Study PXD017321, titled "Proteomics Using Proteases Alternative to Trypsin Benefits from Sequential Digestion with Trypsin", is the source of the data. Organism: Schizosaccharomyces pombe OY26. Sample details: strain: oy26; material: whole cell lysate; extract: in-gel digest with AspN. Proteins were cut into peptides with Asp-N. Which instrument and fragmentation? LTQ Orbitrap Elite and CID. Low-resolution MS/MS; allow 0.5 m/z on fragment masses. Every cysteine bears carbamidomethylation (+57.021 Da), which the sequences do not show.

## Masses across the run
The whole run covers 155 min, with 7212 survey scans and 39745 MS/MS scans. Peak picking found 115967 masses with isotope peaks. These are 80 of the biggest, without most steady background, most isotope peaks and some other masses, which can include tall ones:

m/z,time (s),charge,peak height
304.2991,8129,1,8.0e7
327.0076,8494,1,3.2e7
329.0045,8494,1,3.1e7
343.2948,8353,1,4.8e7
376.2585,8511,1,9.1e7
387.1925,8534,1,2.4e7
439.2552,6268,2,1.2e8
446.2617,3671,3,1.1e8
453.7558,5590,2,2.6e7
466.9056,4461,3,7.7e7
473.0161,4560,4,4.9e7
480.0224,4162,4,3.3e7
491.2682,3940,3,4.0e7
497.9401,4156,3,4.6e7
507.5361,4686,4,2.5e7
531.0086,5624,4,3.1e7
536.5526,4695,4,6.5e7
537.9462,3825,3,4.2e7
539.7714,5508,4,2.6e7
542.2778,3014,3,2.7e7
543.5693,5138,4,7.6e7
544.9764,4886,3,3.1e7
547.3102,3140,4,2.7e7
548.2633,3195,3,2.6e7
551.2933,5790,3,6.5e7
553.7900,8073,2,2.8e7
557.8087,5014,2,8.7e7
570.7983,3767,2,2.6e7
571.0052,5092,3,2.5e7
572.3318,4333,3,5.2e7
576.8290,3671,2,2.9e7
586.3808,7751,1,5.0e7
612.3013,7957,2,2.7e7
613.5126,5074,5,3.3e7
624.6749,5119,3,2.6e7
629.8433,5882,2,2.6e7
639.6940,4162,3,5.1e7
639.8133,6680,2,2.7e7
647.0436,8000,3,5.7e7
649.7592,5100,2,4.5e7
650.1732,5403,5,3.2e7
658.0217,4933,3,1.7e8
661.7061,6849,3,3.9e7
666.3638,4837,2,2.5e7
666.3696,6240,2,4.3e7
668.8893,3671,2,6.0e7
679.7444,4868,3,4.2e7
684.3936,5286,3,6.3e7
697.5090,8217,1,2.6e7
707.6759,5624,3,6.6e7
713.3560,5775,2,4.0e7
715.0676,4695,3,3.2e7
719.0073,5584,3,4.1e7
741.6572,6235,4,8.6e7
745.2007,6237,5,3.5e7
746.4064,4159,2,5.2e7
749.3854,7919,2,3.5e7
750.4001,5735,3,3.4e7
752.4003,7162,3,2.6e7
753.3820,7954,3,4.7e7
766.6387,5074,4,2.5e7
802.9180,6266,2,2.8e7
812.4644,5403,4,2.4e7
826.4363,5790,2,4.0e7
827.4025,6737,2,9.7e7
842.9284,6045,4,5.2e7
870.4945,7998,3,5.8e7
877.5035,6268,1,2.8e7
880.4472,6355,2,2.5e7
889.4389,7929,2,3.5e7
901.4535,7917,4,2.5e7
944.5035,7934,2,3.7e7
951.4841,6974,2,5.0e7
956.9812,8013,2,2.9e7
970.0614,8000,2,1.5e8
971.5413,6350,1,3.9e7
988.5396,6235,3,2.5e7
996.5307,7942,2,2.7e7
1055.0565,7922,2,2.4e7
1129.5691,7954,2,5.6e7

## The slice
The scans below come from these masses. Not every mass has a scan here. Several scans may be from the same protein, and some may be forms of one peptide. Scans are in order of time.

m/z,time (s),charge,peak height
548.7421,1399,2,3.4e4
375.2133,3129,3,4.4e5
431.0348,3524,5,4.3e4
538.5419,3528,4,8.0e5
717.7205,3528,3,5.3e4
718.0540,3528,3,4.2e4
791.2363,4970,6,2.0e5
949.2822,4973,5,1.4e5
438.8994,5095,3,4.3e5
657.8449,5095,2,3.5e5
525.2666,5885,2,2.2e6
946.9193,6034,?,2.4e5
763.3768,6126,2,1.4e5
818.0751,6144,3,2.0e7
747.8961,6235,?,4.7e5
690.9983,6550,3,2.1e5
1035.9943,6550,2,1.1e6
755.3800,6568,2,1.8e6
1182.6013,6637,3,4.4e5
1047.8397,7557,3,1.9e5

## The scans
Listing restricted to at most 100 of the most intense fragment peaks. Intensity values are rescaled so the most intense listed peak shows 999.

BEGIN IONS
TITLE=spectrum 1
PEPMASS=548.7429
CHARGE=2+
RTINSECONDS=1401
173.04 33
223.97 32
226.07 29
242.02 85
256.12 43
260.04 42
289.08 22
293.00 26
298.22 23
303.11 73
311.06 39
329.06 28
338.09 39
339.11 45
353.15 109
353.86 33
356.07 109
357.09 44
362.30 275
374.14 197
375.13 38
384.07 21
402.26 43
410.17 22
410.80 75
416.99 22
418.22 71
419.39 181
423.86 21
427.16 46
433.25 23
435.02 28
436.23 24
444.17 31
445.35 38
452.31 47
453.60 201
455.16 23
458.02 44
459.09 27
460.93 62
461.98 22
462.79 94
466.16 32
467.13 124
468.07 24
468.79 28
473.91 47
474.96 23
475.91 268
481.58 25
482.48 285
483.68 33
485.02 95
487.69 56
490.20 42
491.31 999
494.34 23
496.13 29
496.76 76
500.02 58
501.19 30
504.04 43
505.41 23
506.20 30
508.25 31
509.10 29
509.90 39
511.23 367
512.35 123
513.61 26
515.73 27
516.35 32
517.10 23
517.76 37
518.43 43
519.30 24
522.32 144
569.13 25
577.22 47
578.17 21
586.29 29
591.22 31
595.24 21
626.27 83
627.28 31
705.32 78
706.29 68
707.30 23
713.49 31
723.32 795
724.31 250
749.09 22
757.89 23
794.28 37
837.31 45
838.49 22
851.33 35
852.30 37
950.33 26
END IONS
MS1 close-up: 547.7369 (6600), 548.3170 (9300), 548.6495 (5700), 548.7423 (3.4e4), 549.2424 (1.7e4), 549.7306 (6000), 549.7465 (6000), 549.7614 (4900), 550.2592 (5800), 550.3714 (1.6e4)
Plausible peptides:
  DGSNPDHARQ (prob. 99%)
Protein: Catalase (cta1, P55306)
Peak assignments: y9++ (491.31) | y6 (723.32) | y4 (511.23) | y6++ or b7++ (362.30) | b9++ (475.91) | y6 isotope (724.31) | b4 or y3 (374.14) | y7++ (419.39) | y4 isotope (512.35) | b4-H2O (356.07) | y6-H2O++ or b7-H2O++ (353.15) | y8++ (462.79) | b3-H2O (242.02) | y5 (626.27) | y2 (303.11) | y7 (837.31) | b3 (260.04) | b8 (794.28) | b2 (173.04) | y5 isotope (627.28) | b9 (950.33) | b6-NH3 (569.13) | y7 isotope (838.49)

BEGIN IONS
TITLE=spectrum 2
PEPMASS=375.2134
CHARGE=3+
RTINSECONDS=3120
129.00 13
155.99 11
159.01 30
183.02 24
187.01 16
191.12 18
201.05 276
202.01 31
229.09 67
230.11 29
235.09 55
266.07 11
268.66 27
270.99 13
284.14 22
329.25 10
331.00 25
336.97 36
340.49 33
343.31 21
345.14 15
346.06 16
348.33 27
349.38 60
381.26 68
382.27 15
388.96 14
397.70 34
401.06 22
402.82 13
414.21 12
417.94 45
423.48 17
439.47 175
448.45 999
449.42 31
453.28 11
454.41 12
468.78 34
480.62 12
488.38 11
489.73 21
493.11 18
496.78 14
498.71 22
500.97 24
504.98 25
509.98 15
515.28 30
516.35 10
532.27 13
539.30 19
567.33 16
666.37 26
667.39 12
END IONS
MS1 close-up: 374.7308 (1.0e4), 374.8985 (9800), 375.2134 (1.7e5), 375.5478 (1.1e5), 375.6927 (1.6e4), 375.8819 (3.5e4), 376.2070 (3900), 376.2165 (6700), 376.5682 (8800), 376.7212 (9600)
Plausible peptides:
  DLTKVWPHK (prob. 99%)
Protein: Catalase (cta1, P55306)
Peak assignments: y7++ (448.45) | a2 (201.05) | y7-H2O++ (439.47) | y3 (381.26) | b2 (229.09) | y6++ (397.70) | imm. W (159.01) | y5 (666.37) | y8++ (504.98) | y3 isotope (382.27) | y5 isotope (667.39)

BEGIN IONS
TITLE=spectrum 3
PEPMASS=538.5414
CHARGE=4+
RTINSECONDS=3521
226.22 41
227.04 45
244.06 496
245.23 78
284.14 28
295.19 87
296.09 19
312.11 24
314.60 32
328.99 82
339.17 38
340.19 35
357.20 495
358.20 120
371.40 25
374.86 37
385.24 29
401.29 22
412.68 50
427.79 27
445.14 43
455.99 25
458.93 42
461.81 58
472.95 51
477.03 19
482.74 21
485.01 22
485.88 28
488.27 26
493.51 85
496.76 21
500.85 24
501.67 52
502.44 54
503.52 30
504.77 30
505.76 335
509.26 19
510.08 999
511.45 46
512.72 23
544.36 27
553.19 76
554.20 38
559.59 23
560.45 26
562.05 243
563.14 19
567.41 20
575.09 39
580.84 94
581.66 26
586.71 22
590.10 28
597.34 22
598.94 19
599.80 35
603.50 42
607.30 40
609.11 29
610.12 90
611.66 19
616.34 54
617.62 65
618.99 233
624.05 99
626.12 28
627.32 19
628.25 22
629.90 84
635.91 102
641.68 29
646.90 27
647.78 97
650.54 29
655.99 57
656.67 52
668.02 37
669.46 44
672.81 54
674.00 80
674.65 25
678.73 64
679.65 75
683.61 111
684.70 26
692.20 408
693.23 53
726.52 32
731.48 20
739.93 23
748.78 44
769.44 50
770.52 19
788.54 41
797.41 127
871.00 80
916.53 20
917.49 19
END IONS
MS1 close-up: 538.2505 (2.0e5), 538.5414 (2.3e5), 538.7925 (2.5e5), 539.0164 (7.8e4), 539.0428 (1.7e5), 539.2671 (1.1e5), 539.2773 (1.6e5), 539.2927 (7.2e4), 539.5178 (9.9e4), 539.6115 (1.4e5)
Plausible peptides:
  DPAKFPLFIHTQKRNPQN (prob. 99%)
Protein: Catalase (cta1, P55306)
Peak assignments: y2-NH3 (244.06) | y11++ (692.20) | y9++ (562.05) | y13++ (797.41) | y14+++ (580.84) | y8++ or y12-H2O+++ (493.51) | b6++ (328.99) | b7 (769.44) | b3 (284.14) | b8 (916.53) | b7 isotope (770.52)

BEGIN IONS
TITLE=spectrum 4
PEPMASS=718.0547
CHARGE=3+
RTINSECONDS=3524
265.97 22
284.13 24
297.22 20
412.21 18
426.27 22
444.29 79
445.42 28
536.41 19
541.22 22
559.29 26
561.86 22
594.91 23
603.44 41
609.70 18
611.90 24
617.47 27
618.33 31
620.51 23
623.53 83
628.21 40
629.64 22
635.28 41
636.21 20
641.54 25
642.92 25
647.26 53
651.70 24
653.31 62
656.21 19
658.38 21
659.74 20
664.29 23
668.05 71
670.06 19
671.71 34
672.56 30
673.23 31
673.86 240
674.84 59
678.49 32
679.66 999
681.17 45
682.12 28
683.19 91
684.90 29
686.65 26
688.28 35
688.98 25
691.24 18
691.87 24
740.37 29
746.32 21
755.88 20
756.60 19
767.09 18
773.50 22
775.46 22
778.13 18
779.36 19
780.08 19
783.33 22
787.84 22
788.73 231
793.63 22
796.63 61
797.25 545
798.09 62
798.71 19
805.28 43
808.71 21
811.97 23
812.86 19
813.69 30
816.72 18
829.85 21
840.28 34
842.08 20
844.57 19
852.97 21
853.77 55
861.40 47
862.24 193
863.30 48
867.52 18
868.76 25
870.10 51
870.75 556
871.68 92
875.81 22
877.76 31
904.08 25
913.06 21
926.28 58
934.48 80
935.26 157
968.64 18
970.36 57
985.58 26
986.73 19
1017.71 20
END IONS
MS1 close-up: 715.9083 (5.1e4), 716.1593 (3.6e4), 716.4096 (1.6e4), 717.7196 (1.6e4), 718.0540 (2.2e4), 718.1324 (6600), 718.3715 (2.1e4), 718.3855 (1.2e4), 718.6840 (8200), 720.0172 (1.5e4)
Plausible peptides:
  DPAKFPLFIHTQKRNPQN at M+1 (prob. 99%)
Protein: Catalase (cta1, P55306)
Peak assignments: y17+++ (679.66) | y14++ (870.75) | y13++ (797.25) | y13-NH3++ (788.73) | y11-H2O++ or y11-NH3++ (683.19) | y15+++ (623.53) | y15++ (934.48) | y8 (985.58) | b5 (559.29) | b3 (284.13) | y8 isotope (986.73)

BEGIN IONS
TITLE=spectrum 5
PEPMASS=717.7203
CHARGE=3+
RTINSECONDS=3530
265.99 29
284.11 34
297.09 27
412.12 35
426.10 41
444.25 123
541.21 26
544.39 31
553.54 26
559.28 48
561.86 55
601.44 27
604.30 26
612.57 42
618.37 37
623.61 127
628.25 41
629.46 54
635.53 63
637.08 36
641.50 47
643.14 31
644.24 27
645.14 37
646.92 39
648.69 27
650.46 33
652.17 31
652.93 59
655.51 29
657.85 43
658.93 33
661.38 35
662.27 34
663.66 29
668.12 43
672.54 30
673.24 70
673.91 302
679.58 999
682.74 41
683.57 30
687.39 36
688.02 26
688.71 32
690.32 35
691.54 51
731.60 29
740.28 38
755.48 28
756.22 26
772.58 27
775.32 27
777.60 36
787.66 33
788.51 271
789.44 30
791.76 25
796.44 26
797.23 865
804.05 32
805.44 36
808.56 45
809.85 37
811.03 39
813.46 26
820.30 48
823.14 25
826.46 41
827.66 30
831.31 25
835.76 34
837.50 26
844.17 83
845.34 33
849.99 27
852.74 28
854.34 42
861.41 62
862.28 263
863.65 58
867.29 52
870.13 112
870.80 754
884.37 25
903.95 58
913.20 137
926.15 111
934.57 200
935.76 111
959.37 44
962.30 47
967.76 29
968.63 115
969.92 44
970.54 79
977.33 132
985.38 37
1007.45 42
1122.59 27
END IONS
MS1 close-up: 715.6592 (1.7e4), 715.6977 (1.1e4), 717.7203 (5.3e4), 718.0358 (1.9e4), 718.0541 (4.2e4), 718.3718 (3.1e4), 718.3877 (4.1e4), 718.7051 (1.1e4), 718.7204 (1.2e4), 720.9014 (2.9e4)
Plausible peptides:
  DPAKFPLFIHTQKRNPQN (prob. 99%)
Protein: Catalase (cta1, P55306)
Peak assignments: y17+++ (679.58) | y13++ (797.23) | y14++ (870.80) | b17+++ (673.91) | y14-NH3++ (862.28) | y15++ (934.57) | y15+++ (623.61) | y8-NH3 (968.63) | b5 (559.28) | b3 (284.11) | y9 (1122.59)

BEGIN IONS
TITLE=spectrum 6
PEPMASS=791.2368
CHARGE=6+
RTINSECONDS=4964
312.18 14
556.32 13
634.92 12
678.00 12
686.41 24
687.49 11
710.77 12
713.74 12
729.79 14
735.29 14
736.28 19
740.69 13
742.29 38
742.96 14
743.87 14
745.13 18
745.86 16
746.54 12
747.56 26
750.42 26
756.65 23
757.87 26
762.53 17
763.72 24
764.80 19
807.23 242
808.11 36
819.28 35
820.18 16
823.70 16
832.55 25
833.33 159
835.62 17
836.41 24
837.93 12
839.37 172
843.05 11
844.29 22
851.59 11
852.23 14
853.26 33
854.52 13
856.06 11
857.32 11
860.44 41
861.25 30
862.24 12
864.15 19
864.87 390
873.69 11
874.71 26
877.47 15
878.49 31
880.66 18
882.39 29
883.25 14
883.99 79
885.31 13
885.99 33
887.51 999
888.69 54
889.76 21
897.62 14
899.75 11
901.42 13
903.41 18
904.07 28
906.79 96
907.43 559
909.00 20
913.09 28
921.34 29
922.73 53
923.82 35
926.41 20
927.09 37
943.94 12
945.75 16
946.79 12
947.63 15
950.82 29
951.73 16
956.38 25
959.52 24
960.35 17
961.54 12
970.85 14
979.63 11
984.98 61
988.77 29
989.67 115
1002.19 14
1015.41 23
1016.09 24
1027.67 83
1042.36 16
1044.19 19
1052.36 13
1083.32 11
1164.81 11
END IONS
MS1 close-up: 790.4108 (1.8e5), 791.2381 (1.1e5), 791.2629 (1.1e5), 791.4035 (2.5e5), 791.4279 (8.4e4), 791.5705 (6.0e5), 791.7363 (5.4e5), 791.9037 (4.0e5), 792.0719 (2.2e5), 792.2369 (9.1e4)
Plausible peptides:
  DPVLQVRTFSYPDTHRHRLGANFEQIPVNSPKCPVFNYSR (prob. 90%)
Protein: Catalase (cta1, P55306)
Peak assignments: y14++ (833.33) | b25+++ (989.67) | y7 (882.39) | y5 (686.41) | y7 isotope (883.25) | y5 isotope (687.49)

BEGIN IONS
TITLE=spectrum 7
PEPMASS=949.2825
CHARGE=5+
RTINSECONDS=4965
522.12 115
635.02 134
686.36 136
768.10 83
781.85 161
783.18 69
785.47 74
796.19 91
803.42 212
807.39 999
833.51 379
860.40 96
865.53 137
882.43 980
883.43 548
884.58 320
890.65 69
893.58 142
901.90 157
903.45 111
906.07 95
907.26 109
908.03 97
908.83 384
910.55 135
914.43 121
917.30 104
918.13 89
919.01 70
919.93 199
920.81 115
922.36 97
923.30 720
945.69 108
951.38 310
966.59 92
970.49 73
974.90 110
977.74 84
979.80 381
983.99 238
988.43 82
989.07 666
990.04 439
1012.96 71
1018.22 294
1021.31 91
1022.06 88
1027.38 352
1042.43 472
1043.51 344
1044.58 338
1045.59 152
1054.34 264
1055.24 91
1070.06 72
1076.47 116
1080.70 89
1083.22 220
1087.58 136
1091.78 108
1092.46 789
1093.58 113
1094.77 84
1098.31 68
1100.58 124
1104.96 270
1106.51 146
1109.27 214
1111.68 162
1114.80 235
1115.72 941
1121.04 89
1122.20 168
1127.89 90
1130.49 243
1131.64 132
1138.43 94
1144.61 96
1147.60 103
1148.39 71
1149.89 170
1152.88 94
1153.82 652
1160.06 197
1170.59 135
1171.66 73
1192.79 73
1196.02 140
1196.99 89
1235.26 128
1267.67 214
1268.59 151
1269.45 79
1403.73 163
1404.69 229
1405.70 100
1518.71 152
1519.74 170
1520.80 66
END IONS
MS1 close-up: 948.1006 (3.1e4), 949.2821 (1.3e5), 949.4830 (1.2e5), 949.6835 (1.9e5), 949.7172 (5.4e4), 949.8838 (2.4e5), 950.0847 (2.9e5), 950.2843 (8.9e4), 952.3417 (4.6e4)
Plausible peptides:
  DPVLQVRTFSYPDTHRHRLGANFEQIPVNSPKCPVFNYSR (prob. 90%)
Protein: Catalase (cta1, P55306)
Peak assignments: y7 (882.43) | b28+++ (1092.46) | y7 isotope (883.43) | y8 (1042.43) | y8 isotope (1043.51) | y17++ (1018.22) | y10 (1267.67) | b19++ (1160.06) | b13 isotope (1519.74) | b12 (1403.73) | b13 (1518.71) | y10 isotope (1268.59) | y5 (686.36) | y9 (1170.59) | y18++ (1091.78) | y6 (785.47) | y9 isotope (1171.66)

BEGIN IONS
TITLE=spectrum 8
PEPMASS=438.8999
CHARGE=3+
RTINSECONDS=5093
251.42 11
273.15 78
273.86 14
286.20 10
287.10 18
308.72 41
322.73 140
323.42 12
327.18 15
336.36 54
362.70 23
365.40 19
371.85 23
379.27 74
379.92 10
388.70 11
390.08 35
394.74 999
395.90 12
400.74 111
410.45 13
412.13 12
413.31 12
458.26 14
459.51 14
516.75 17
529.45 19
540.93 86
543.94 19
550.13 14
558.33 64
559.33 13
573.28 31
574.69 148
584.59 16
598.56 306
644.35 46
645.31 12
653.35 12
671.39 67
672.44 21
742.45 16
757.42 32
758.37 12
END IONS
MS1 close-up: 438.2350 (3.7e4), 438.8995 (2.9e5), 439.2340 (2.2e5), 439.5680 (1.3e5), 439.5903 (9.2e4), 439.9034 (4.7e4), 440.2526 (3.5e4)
Plausible peptides:
  DPRGFALKFYT (prob. 99%)
Protein: Catalase (cta1, P55306)
Peak assignments: y10-H2O+++ (394.74) | b10++ (598.56) | b6++ (322.73) | y10+++ (400.74) | b7++ (379.27) | y5 (671.39) | y4 (558.33) | y5++ (336.36) | b6 (644.35) | b7 (757.42) | b5 (573.28) | y6++ (371.85) | y5 isotope (672.44) | y4 isotope (559.33) | b7 isotope (758.37) | b6 isotope (645.31)

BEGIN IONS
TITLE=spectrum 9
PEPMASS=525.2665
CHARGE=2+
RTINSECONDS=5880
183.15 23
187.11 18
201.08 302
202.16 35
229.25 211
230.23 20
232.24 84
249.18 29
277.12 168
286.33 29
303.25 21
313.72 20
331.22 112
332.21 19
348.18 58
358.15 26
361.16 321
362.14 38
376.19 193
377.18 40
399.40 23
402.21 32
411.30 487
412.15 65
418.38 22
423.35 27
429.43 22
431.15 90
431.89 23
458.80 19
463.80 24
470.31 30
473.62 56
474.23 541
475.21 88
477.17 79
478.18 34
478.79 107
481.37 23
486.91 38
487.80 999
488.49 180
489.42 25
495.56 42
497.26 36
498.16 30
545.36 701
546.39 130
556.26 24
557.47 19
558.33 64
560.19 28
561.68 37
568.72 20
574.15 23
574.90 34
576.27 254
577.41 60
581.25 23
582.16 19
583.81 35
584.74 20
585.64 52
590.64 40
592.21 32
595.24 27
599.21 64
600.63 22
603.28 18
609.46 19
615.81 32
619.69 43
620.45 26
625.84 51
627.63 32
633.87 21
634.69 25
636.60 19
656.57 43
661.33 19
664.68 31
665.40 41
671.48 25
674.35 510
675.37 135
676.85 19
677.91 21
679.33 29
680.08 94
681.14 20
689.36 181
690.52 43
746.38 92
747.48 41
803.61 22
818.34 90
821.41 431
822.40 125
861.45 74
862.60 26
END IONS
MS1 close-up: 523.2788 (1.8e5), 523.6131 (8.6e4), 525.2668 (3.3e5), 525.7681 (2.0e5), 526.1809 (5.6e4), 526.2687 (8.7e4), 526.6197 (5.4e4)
Plausible peptides:
  DLFEAIERG (prob. 99%)
Protein: Catalase (cta1, P55306)
Peak assignments: b8++ (487.80) | y5 (545.36) | y4 (474.23) | y6 (674.35) | y7++ (411.30) | y7 (821.41) | y3 (361.16) | a2 (201.08) | b5 (576.27) | b2 (229.25) | b3 (376.19) | b6 (689.36) | y6 isotope (675.37) | y5 isotope (546.39) | y7 isotope (822.40) | b7 (818.34) | y4 isotope (475.21) | y2 (232.24) | b5-H2O (558.33) | b5 isotope (577.41) | a3 (348.18) | b6 isotope (690.52) | b3 isotope (377.18) | y3 isotope (362.14) | b3-H2O (358.15)

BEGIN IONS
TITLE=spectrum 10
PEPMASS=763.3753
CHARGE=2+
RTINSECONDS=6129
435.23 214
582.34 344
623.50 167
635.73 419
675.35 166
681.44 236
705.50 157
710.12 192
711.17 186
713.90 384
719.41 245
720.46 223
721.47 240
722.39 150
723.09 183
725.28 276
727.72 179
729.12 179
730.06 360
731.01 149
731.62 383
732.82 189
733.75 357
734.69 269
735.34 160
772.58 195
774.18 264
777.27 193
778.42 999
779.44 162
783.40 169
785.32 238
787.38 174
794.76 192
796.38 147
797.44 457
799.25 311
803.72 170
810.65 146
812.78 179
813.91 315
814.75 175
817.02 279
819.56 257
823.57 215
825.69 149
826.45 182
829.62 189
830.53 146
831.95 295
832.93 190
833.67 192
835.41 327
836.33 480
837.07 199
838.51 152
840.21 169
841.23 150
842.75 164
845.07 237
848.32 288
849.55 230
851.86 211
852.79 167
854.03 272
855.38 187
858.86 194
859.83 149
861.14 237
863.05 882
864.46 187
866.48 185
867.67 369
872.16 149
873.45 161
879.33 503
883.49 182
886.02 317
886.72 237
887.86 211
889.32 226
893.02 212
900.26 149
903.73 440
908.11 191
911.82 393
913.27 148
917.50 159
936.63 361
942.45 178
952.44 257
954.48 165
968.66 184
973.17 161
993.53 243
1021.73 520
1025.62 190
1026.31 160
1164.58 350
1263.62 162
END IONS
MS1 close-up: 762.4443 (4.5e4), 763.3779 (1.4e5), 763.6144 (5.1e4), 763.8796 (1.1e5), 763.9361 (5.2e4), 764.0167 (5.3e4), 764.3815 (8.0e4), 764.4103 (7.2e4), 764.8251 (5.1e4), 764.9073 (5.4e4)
Plausible peptides:
  DM[Oxidation]VGNNTPVFFLR (prob. 90%)
Protein: Catalase (cta1, P55306)
Peak assignments: y6 (778.42) | y7 (879.33) | y10 (1164.58) | y4 (582.34) | y8 (993.53) | y5 (681.44) | y3 (435.23) | y11 (1263.62) | y6 isotope (779.44)

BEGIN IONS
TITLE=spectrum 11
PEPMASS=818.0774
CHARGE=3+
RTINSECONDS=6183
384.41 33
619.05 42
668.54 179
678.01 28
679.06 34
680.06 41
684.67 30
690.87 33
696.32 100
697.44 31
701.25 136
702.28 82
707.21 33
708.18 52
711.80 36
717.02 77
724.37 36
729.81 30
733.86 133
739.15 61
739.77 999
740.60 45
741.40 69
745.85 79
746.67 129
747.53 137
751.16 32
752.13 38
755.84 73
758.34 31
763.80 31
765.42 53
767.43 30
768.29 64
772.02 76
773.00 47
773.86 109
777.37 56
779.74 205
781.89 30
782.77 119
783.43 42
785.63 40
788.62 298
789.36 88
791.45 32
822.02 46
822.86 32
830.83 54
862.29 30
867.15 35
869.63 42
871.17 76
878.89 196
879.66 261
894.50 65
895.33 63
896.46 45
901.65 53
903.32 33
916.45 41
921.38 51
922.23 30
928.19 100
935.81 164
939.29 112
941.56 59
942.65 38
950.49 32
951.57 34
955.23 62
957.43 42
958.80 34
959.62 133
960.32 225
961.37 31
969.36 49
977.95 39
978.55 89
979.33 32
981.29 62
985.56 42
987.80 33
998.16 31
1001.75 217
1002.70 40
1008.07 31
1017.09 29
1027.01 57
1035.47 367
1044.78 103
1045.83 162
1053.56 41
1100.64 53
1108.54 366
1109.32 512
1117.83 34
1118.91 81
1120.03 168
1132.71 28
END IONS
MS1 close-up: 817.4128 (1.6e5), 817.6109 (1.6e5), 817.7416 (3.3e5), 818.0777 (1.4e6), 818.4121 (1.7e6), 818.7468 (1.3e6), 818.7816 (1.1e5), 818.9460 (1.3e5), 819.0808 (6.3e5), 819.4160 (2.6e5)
Plausible peptides:
  DVPMQRVGRFTLNQNPTNFFA (prob. 95%)
Protein: Catalase (cta1, P55306)
Peak assignments: b19+++ (739.77) | b18++ or y9-NH3 (1035.47) | b19++ (1108.54) | b20+++ (788.62) | y20+++ (779.74) | b15++ (878.89) | y19++ (1120.03) | b12++ (701.25) | y6 (696.32) | y6 isotope (697.44)

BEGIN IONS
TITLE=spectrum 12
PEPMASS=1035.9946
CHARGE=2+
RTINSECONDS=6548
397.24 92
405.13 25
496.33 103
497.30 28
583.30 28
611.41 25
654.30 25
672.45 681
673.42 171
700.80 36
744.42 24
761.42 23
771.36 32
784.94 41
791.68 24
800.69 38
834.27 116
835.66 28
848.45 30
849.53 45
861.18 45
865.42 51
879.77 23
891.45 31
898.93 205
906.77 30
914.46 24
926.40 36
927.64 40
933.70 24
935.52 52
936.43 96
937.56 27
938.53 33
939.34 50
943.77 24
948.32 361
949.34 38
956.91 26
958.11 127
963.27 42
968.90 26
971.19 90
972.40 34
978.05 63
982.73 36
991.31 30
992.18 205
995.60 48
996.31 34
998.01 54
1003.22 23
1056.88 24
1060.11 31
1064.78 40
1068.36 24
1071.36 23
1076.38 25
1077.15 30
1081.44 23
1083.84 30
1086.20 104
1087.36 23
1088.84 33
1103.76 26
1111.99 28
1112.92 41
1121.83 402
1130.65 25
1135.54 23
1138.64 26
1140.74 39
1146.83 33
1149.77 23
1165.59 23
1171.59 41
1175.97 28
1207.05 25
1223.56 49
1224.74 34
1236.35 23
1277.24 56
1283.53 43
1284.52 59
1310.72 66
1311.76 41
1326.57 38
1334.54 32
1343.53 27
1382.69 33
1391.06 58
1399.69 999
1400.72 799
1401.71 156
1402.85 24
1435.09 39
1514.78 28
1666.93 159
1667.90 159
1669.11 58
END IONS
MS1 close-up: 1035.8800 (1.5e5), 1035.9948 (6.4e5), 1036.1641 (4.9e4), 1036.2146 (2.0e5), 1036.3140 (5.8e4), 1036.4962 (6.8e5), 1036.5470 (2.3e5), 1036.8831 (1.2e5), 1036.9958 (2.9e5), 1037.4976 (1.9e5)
Plausible peptides:
  DIEQAGFSPSHMVPGIEVSA (prob. 90%)
Protein: Catalase (cta1, P55306)
Peak assignments: b13 (1399.69) | b13 isotope (1400.72) | y7 (672.45) | b18++ (948.32) | y7 isotope (673.42) | b16 (1666.93) | b16 isotope (1667.90) | b16++ (834.27) | y13 (1310.72) | b12-NH3 (1283.53) | y13 isotope (1311.76) | b13-NH3 (1382.69) | y8 (771.36) | b8 (848.45) | y15 (1514.78) | y4 (405.13) | b7-NH3 (744.42) | b7 (761.42)

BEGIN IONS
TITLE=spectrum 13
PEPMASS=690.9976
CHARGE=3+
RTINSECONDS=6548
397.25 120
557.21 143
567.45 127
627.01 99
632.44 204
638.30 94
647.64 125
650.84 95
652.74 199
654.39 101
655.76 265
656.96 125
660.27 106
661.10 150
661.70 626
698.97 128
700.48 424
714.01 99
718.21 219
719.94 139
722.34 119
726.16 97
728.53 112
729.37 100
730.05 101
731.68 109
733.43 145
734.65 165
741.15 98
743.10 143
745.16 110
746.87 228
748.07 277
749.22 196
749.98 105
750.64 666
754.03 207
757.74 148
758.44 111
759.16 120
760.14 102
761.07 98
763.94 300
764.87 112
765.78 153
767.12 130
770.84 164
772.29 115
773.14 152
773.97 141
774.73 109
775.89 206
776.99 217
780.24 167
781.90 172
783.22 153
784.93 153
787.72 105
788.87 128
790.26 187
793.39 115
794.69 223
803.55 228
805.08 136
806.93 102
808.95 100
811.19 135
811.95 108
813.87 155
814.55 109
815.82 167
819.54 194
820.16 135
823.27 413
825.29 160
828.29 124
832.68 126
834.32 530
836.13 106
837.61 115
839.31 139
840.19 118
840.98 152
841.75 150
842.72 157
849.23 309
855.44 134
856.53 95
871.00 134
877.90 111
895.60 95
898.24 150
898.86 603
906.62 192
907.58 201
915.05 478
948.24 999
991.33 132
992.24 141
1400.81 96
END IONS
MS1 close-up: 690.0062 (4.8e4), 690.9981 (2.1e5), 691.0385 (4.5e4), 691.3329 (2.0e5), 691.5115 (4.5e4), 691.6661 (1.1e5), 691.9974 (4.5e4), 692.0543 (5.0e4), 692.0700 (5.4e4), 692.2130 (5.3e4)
Plausible peptides:
  DIEQAGFSPSHMVPGIEVSA (prob. 99%)
Protein: Catalase (cta1, P55306)
Peak assignments: b18++ (948.24) | b17++ (898.86) | b16++ (834.32) | b13++ (700.48) | y13++ (655.76) | b5 (557.21) | y16++ (793.39) | b12++ (650.84)

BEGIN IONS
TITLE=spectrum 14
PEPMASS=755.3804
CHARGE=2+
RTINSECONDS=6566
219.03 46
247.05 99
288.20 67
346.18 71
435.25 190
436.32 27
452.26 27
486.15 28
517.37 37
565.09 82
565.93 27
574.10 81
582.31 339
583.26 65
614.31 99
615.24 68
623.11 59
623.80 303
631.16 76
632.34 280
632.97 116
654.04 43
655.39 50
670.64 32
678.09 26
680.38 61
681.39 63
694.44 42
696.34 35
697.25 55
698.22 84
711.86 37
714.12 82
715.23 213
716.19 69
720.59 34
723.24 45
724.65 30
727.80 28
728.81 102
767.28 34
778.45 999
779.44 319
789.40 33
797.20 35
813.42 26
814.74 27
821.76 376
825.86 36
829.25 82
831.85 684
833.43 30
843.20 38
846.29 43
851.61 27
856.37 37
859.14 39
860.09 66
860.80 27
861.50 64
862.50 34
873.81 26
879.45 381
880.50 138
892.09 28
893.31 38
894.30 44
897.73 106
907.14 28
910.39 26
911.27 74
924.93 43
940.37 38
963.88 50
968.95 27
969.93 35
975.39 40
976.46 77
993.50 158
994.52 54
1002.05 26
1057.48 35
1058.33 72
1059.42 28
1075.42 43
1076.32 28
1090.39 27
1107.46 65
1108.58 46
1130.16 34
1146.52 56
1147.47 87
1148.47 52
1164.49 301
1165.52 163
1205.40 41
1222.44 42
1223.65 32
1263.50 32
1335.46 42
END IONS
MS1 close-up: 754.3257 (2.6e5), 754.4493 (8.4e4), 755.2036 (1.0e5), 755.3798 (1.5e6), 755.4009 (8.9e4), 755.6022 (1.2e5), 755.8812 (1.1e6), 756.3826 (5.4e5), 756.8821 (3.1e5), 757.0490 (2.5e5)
Compared with scan 10, the neutral mass is about 15.99 Da lighter. The peaks in common include that scan's y3, y4, y5, y6, y7, y8 and y10.
Plausible peptides:
  DMVGNNTPVFFLR (prob. 99%)
Protein: Catalase (cta1, P55306)
Peak assignments: y6 (778.45) | y7 (879.45) | y4 (582.31) | y6 isotope (779.44) | y10 (1164.49) | y11++ (632.34) | b7-NH3 (715.23) | y3 (435.25) | y10 isotope (1165.52) | y8 (993.50) | y7 isotope (880.50) | b6-NH3 (614.31) | b2 (247.05) | y10-NH3 (1147.47) | y12++ (698.22) | b7-H2O (714.12) | b8 (829.25) | y8-NH3 (976.46) | b6 (631.16) | b9-NH3 (911.27) | b10-NH3 (1058.33) | b3 (346.18) | b7-NH3 isotope (716.19) | y2 (288.20) | y4 isotope (583.26) | y7-H2O (861.50) | y5 (681.39) | y10-H2O (1146.52) | y8 isotope (994.52) | y10-NH3 isotope (1148.47) | a2 (219.03) | b10 (1075.42) | b11 (1222.44) | b11-NH3 (1205.40) | b10-H2O (1057.48) | b10 isotope (1076.32) | b10-NH3 isotope (1059.42) | y3 isotope (436.32) | b9-H2O (910.39)

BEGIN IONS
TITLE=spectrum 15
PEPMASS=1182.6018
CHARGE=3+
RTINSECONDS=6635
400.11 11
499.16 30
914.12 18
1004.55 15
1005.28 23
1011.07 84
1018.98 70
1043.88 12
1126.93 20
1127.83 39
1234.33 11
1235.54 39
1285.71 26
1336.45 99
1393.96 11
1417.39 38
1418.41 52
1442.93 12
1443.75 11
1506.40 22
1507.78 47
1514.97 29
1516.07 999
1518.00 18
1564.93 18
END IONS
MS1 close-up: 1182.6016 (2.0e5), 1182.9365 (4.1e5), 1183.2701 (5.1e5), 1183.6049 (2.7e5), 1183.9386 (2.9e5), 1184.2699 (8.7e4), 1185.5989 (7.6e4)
Plausible peptides:
  DSNTVPVYTTNTGCPIFNPMAAARVGKGGPVLLQ (prob. 60%)
  something unlisted (prob. 40%)
Protein: Catalase (cta1, P55306), if the peptide is right
Peak assignments: y20++ (1018.98) | y27++ (1417.39) | b5-H2O (499.16) | y29-H2O++ (1506.40) | y16 (1564.93)

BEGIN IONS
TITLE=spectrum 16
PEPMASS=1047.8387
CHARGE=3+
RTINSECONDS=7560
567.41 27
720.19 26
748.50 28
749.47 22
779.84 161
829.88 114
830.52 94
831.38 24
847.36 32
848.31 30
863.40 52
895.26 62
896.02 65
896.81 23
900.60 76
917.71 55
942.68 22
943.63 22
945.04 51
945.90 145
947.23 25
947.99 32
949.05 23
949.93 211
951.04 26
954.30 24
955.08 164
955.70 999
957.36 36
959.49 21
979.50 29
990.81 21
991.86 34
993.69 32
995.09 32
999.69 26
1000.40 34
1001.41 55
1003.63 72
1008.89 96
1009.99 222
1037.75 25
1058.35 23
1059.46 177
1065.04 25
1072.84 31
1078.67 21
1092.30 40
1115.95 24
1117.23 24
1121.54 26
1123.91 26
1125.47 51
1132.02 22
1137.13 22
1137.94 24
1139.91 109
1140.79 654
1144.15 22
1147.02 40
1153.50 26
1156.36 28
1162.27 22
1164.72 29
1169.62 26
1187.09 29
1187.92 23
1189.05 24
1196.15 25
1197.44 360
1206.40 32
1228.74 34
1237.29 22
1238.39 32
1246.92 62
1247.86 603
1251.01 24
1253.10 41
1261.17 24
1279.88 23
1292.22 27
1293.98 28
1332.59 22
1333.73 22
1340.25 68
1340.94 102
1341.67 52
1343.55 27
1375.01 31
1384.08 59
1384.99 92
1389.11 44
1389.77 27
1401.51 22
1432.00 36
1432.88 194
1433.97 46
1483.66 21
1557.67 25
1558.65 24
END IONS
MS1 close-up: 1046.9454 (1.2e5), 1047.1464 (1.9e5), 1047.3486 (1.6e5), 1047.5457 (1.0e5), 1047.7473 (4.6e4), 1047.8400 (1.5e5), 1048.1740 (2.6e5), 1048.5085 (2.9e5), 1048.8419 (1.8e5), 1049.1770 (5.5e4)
Plausible peptides:
  DYPSWTLYVQVMTPQEAEKYRYNIF (prob. 90%)
Protein: Catalase (cta1, P55306)
Peak assignments: y24+++ (1009.99) | b23+++ or y23+++ (955.08) | y12++ (779.84) | y13++ (829.88) | y18++ (1139.91) | y16++ (1008.89) | y7 (1003.63) | b7 (863.40) | y12 (1557.67) | y12 isotope (1558.65) | y10 (1332.59) | y10 isotope (1333.73) | b12 (1483.66)

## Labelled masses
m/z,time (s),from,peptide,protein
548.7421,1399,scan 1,DGSNPDHARQ,cta1
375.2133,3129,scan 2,DLTKVWPHK,cta1
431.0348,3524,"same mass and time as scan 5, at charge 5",DPAKFPLFIHTQKRNPQN,cta1
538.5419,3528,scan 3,DPAKFPLFIHTQKRNPQN,cta1
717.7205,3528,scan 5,DPAKFPLFIHTQKRNPQN,cta1
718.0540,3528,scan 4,DPAKFPLFIHTQKRNPQN at M+1,cta1
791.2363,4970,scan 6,DPVLQVRTFSYPDTHRHRLGANFEQIPVNSPKCPVFNYSR,cta1
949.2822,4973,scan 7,DPVLQVRTFSYPDTHRHRLGANFEQIPVNSPKCPVFNYSR,cta1
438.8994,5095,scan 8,DPRGFALKFYT,cta1
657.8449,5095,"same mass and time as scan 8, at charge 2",DPRGFALKFYT,cta1
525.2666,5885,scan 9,DLFEAIERG,cta1
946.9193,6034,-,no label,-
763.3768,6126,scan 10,DM[Oxidation]VGNNTPVFFLR,cta1
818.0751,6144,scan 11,DVPMQRVGRFTLNQNPTNFFA,cta1
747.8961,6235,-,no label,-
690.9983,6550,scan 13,DIEQAGFSPSHMVPGIEVSA,cta1
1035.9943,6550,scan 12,DIEQAGFSPSHMVPGIEVSA,cta1
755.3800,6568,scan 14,DMVGNNTPVFFLR,cta1
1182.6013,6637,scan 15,DSNTVPVYTTNTGCPIFNPMAAARVGKGGPVLLQ (uncertain),"cta1, if the peptide is right"
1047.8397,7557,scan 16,DYPSWTLYVQVMTPQEAEKYRYNIF,cta1

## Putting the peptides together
- Scans 1, 2, 3, 4, 5, 6, 7, 8, 9, 10, 11, 12, 13, 14 and 16: 10 peptides of Catalase (cta1, P55306). These scans cover residues 113-123, 129-159 and 240-373 of its 512 residues. Scan 15 may belong here too.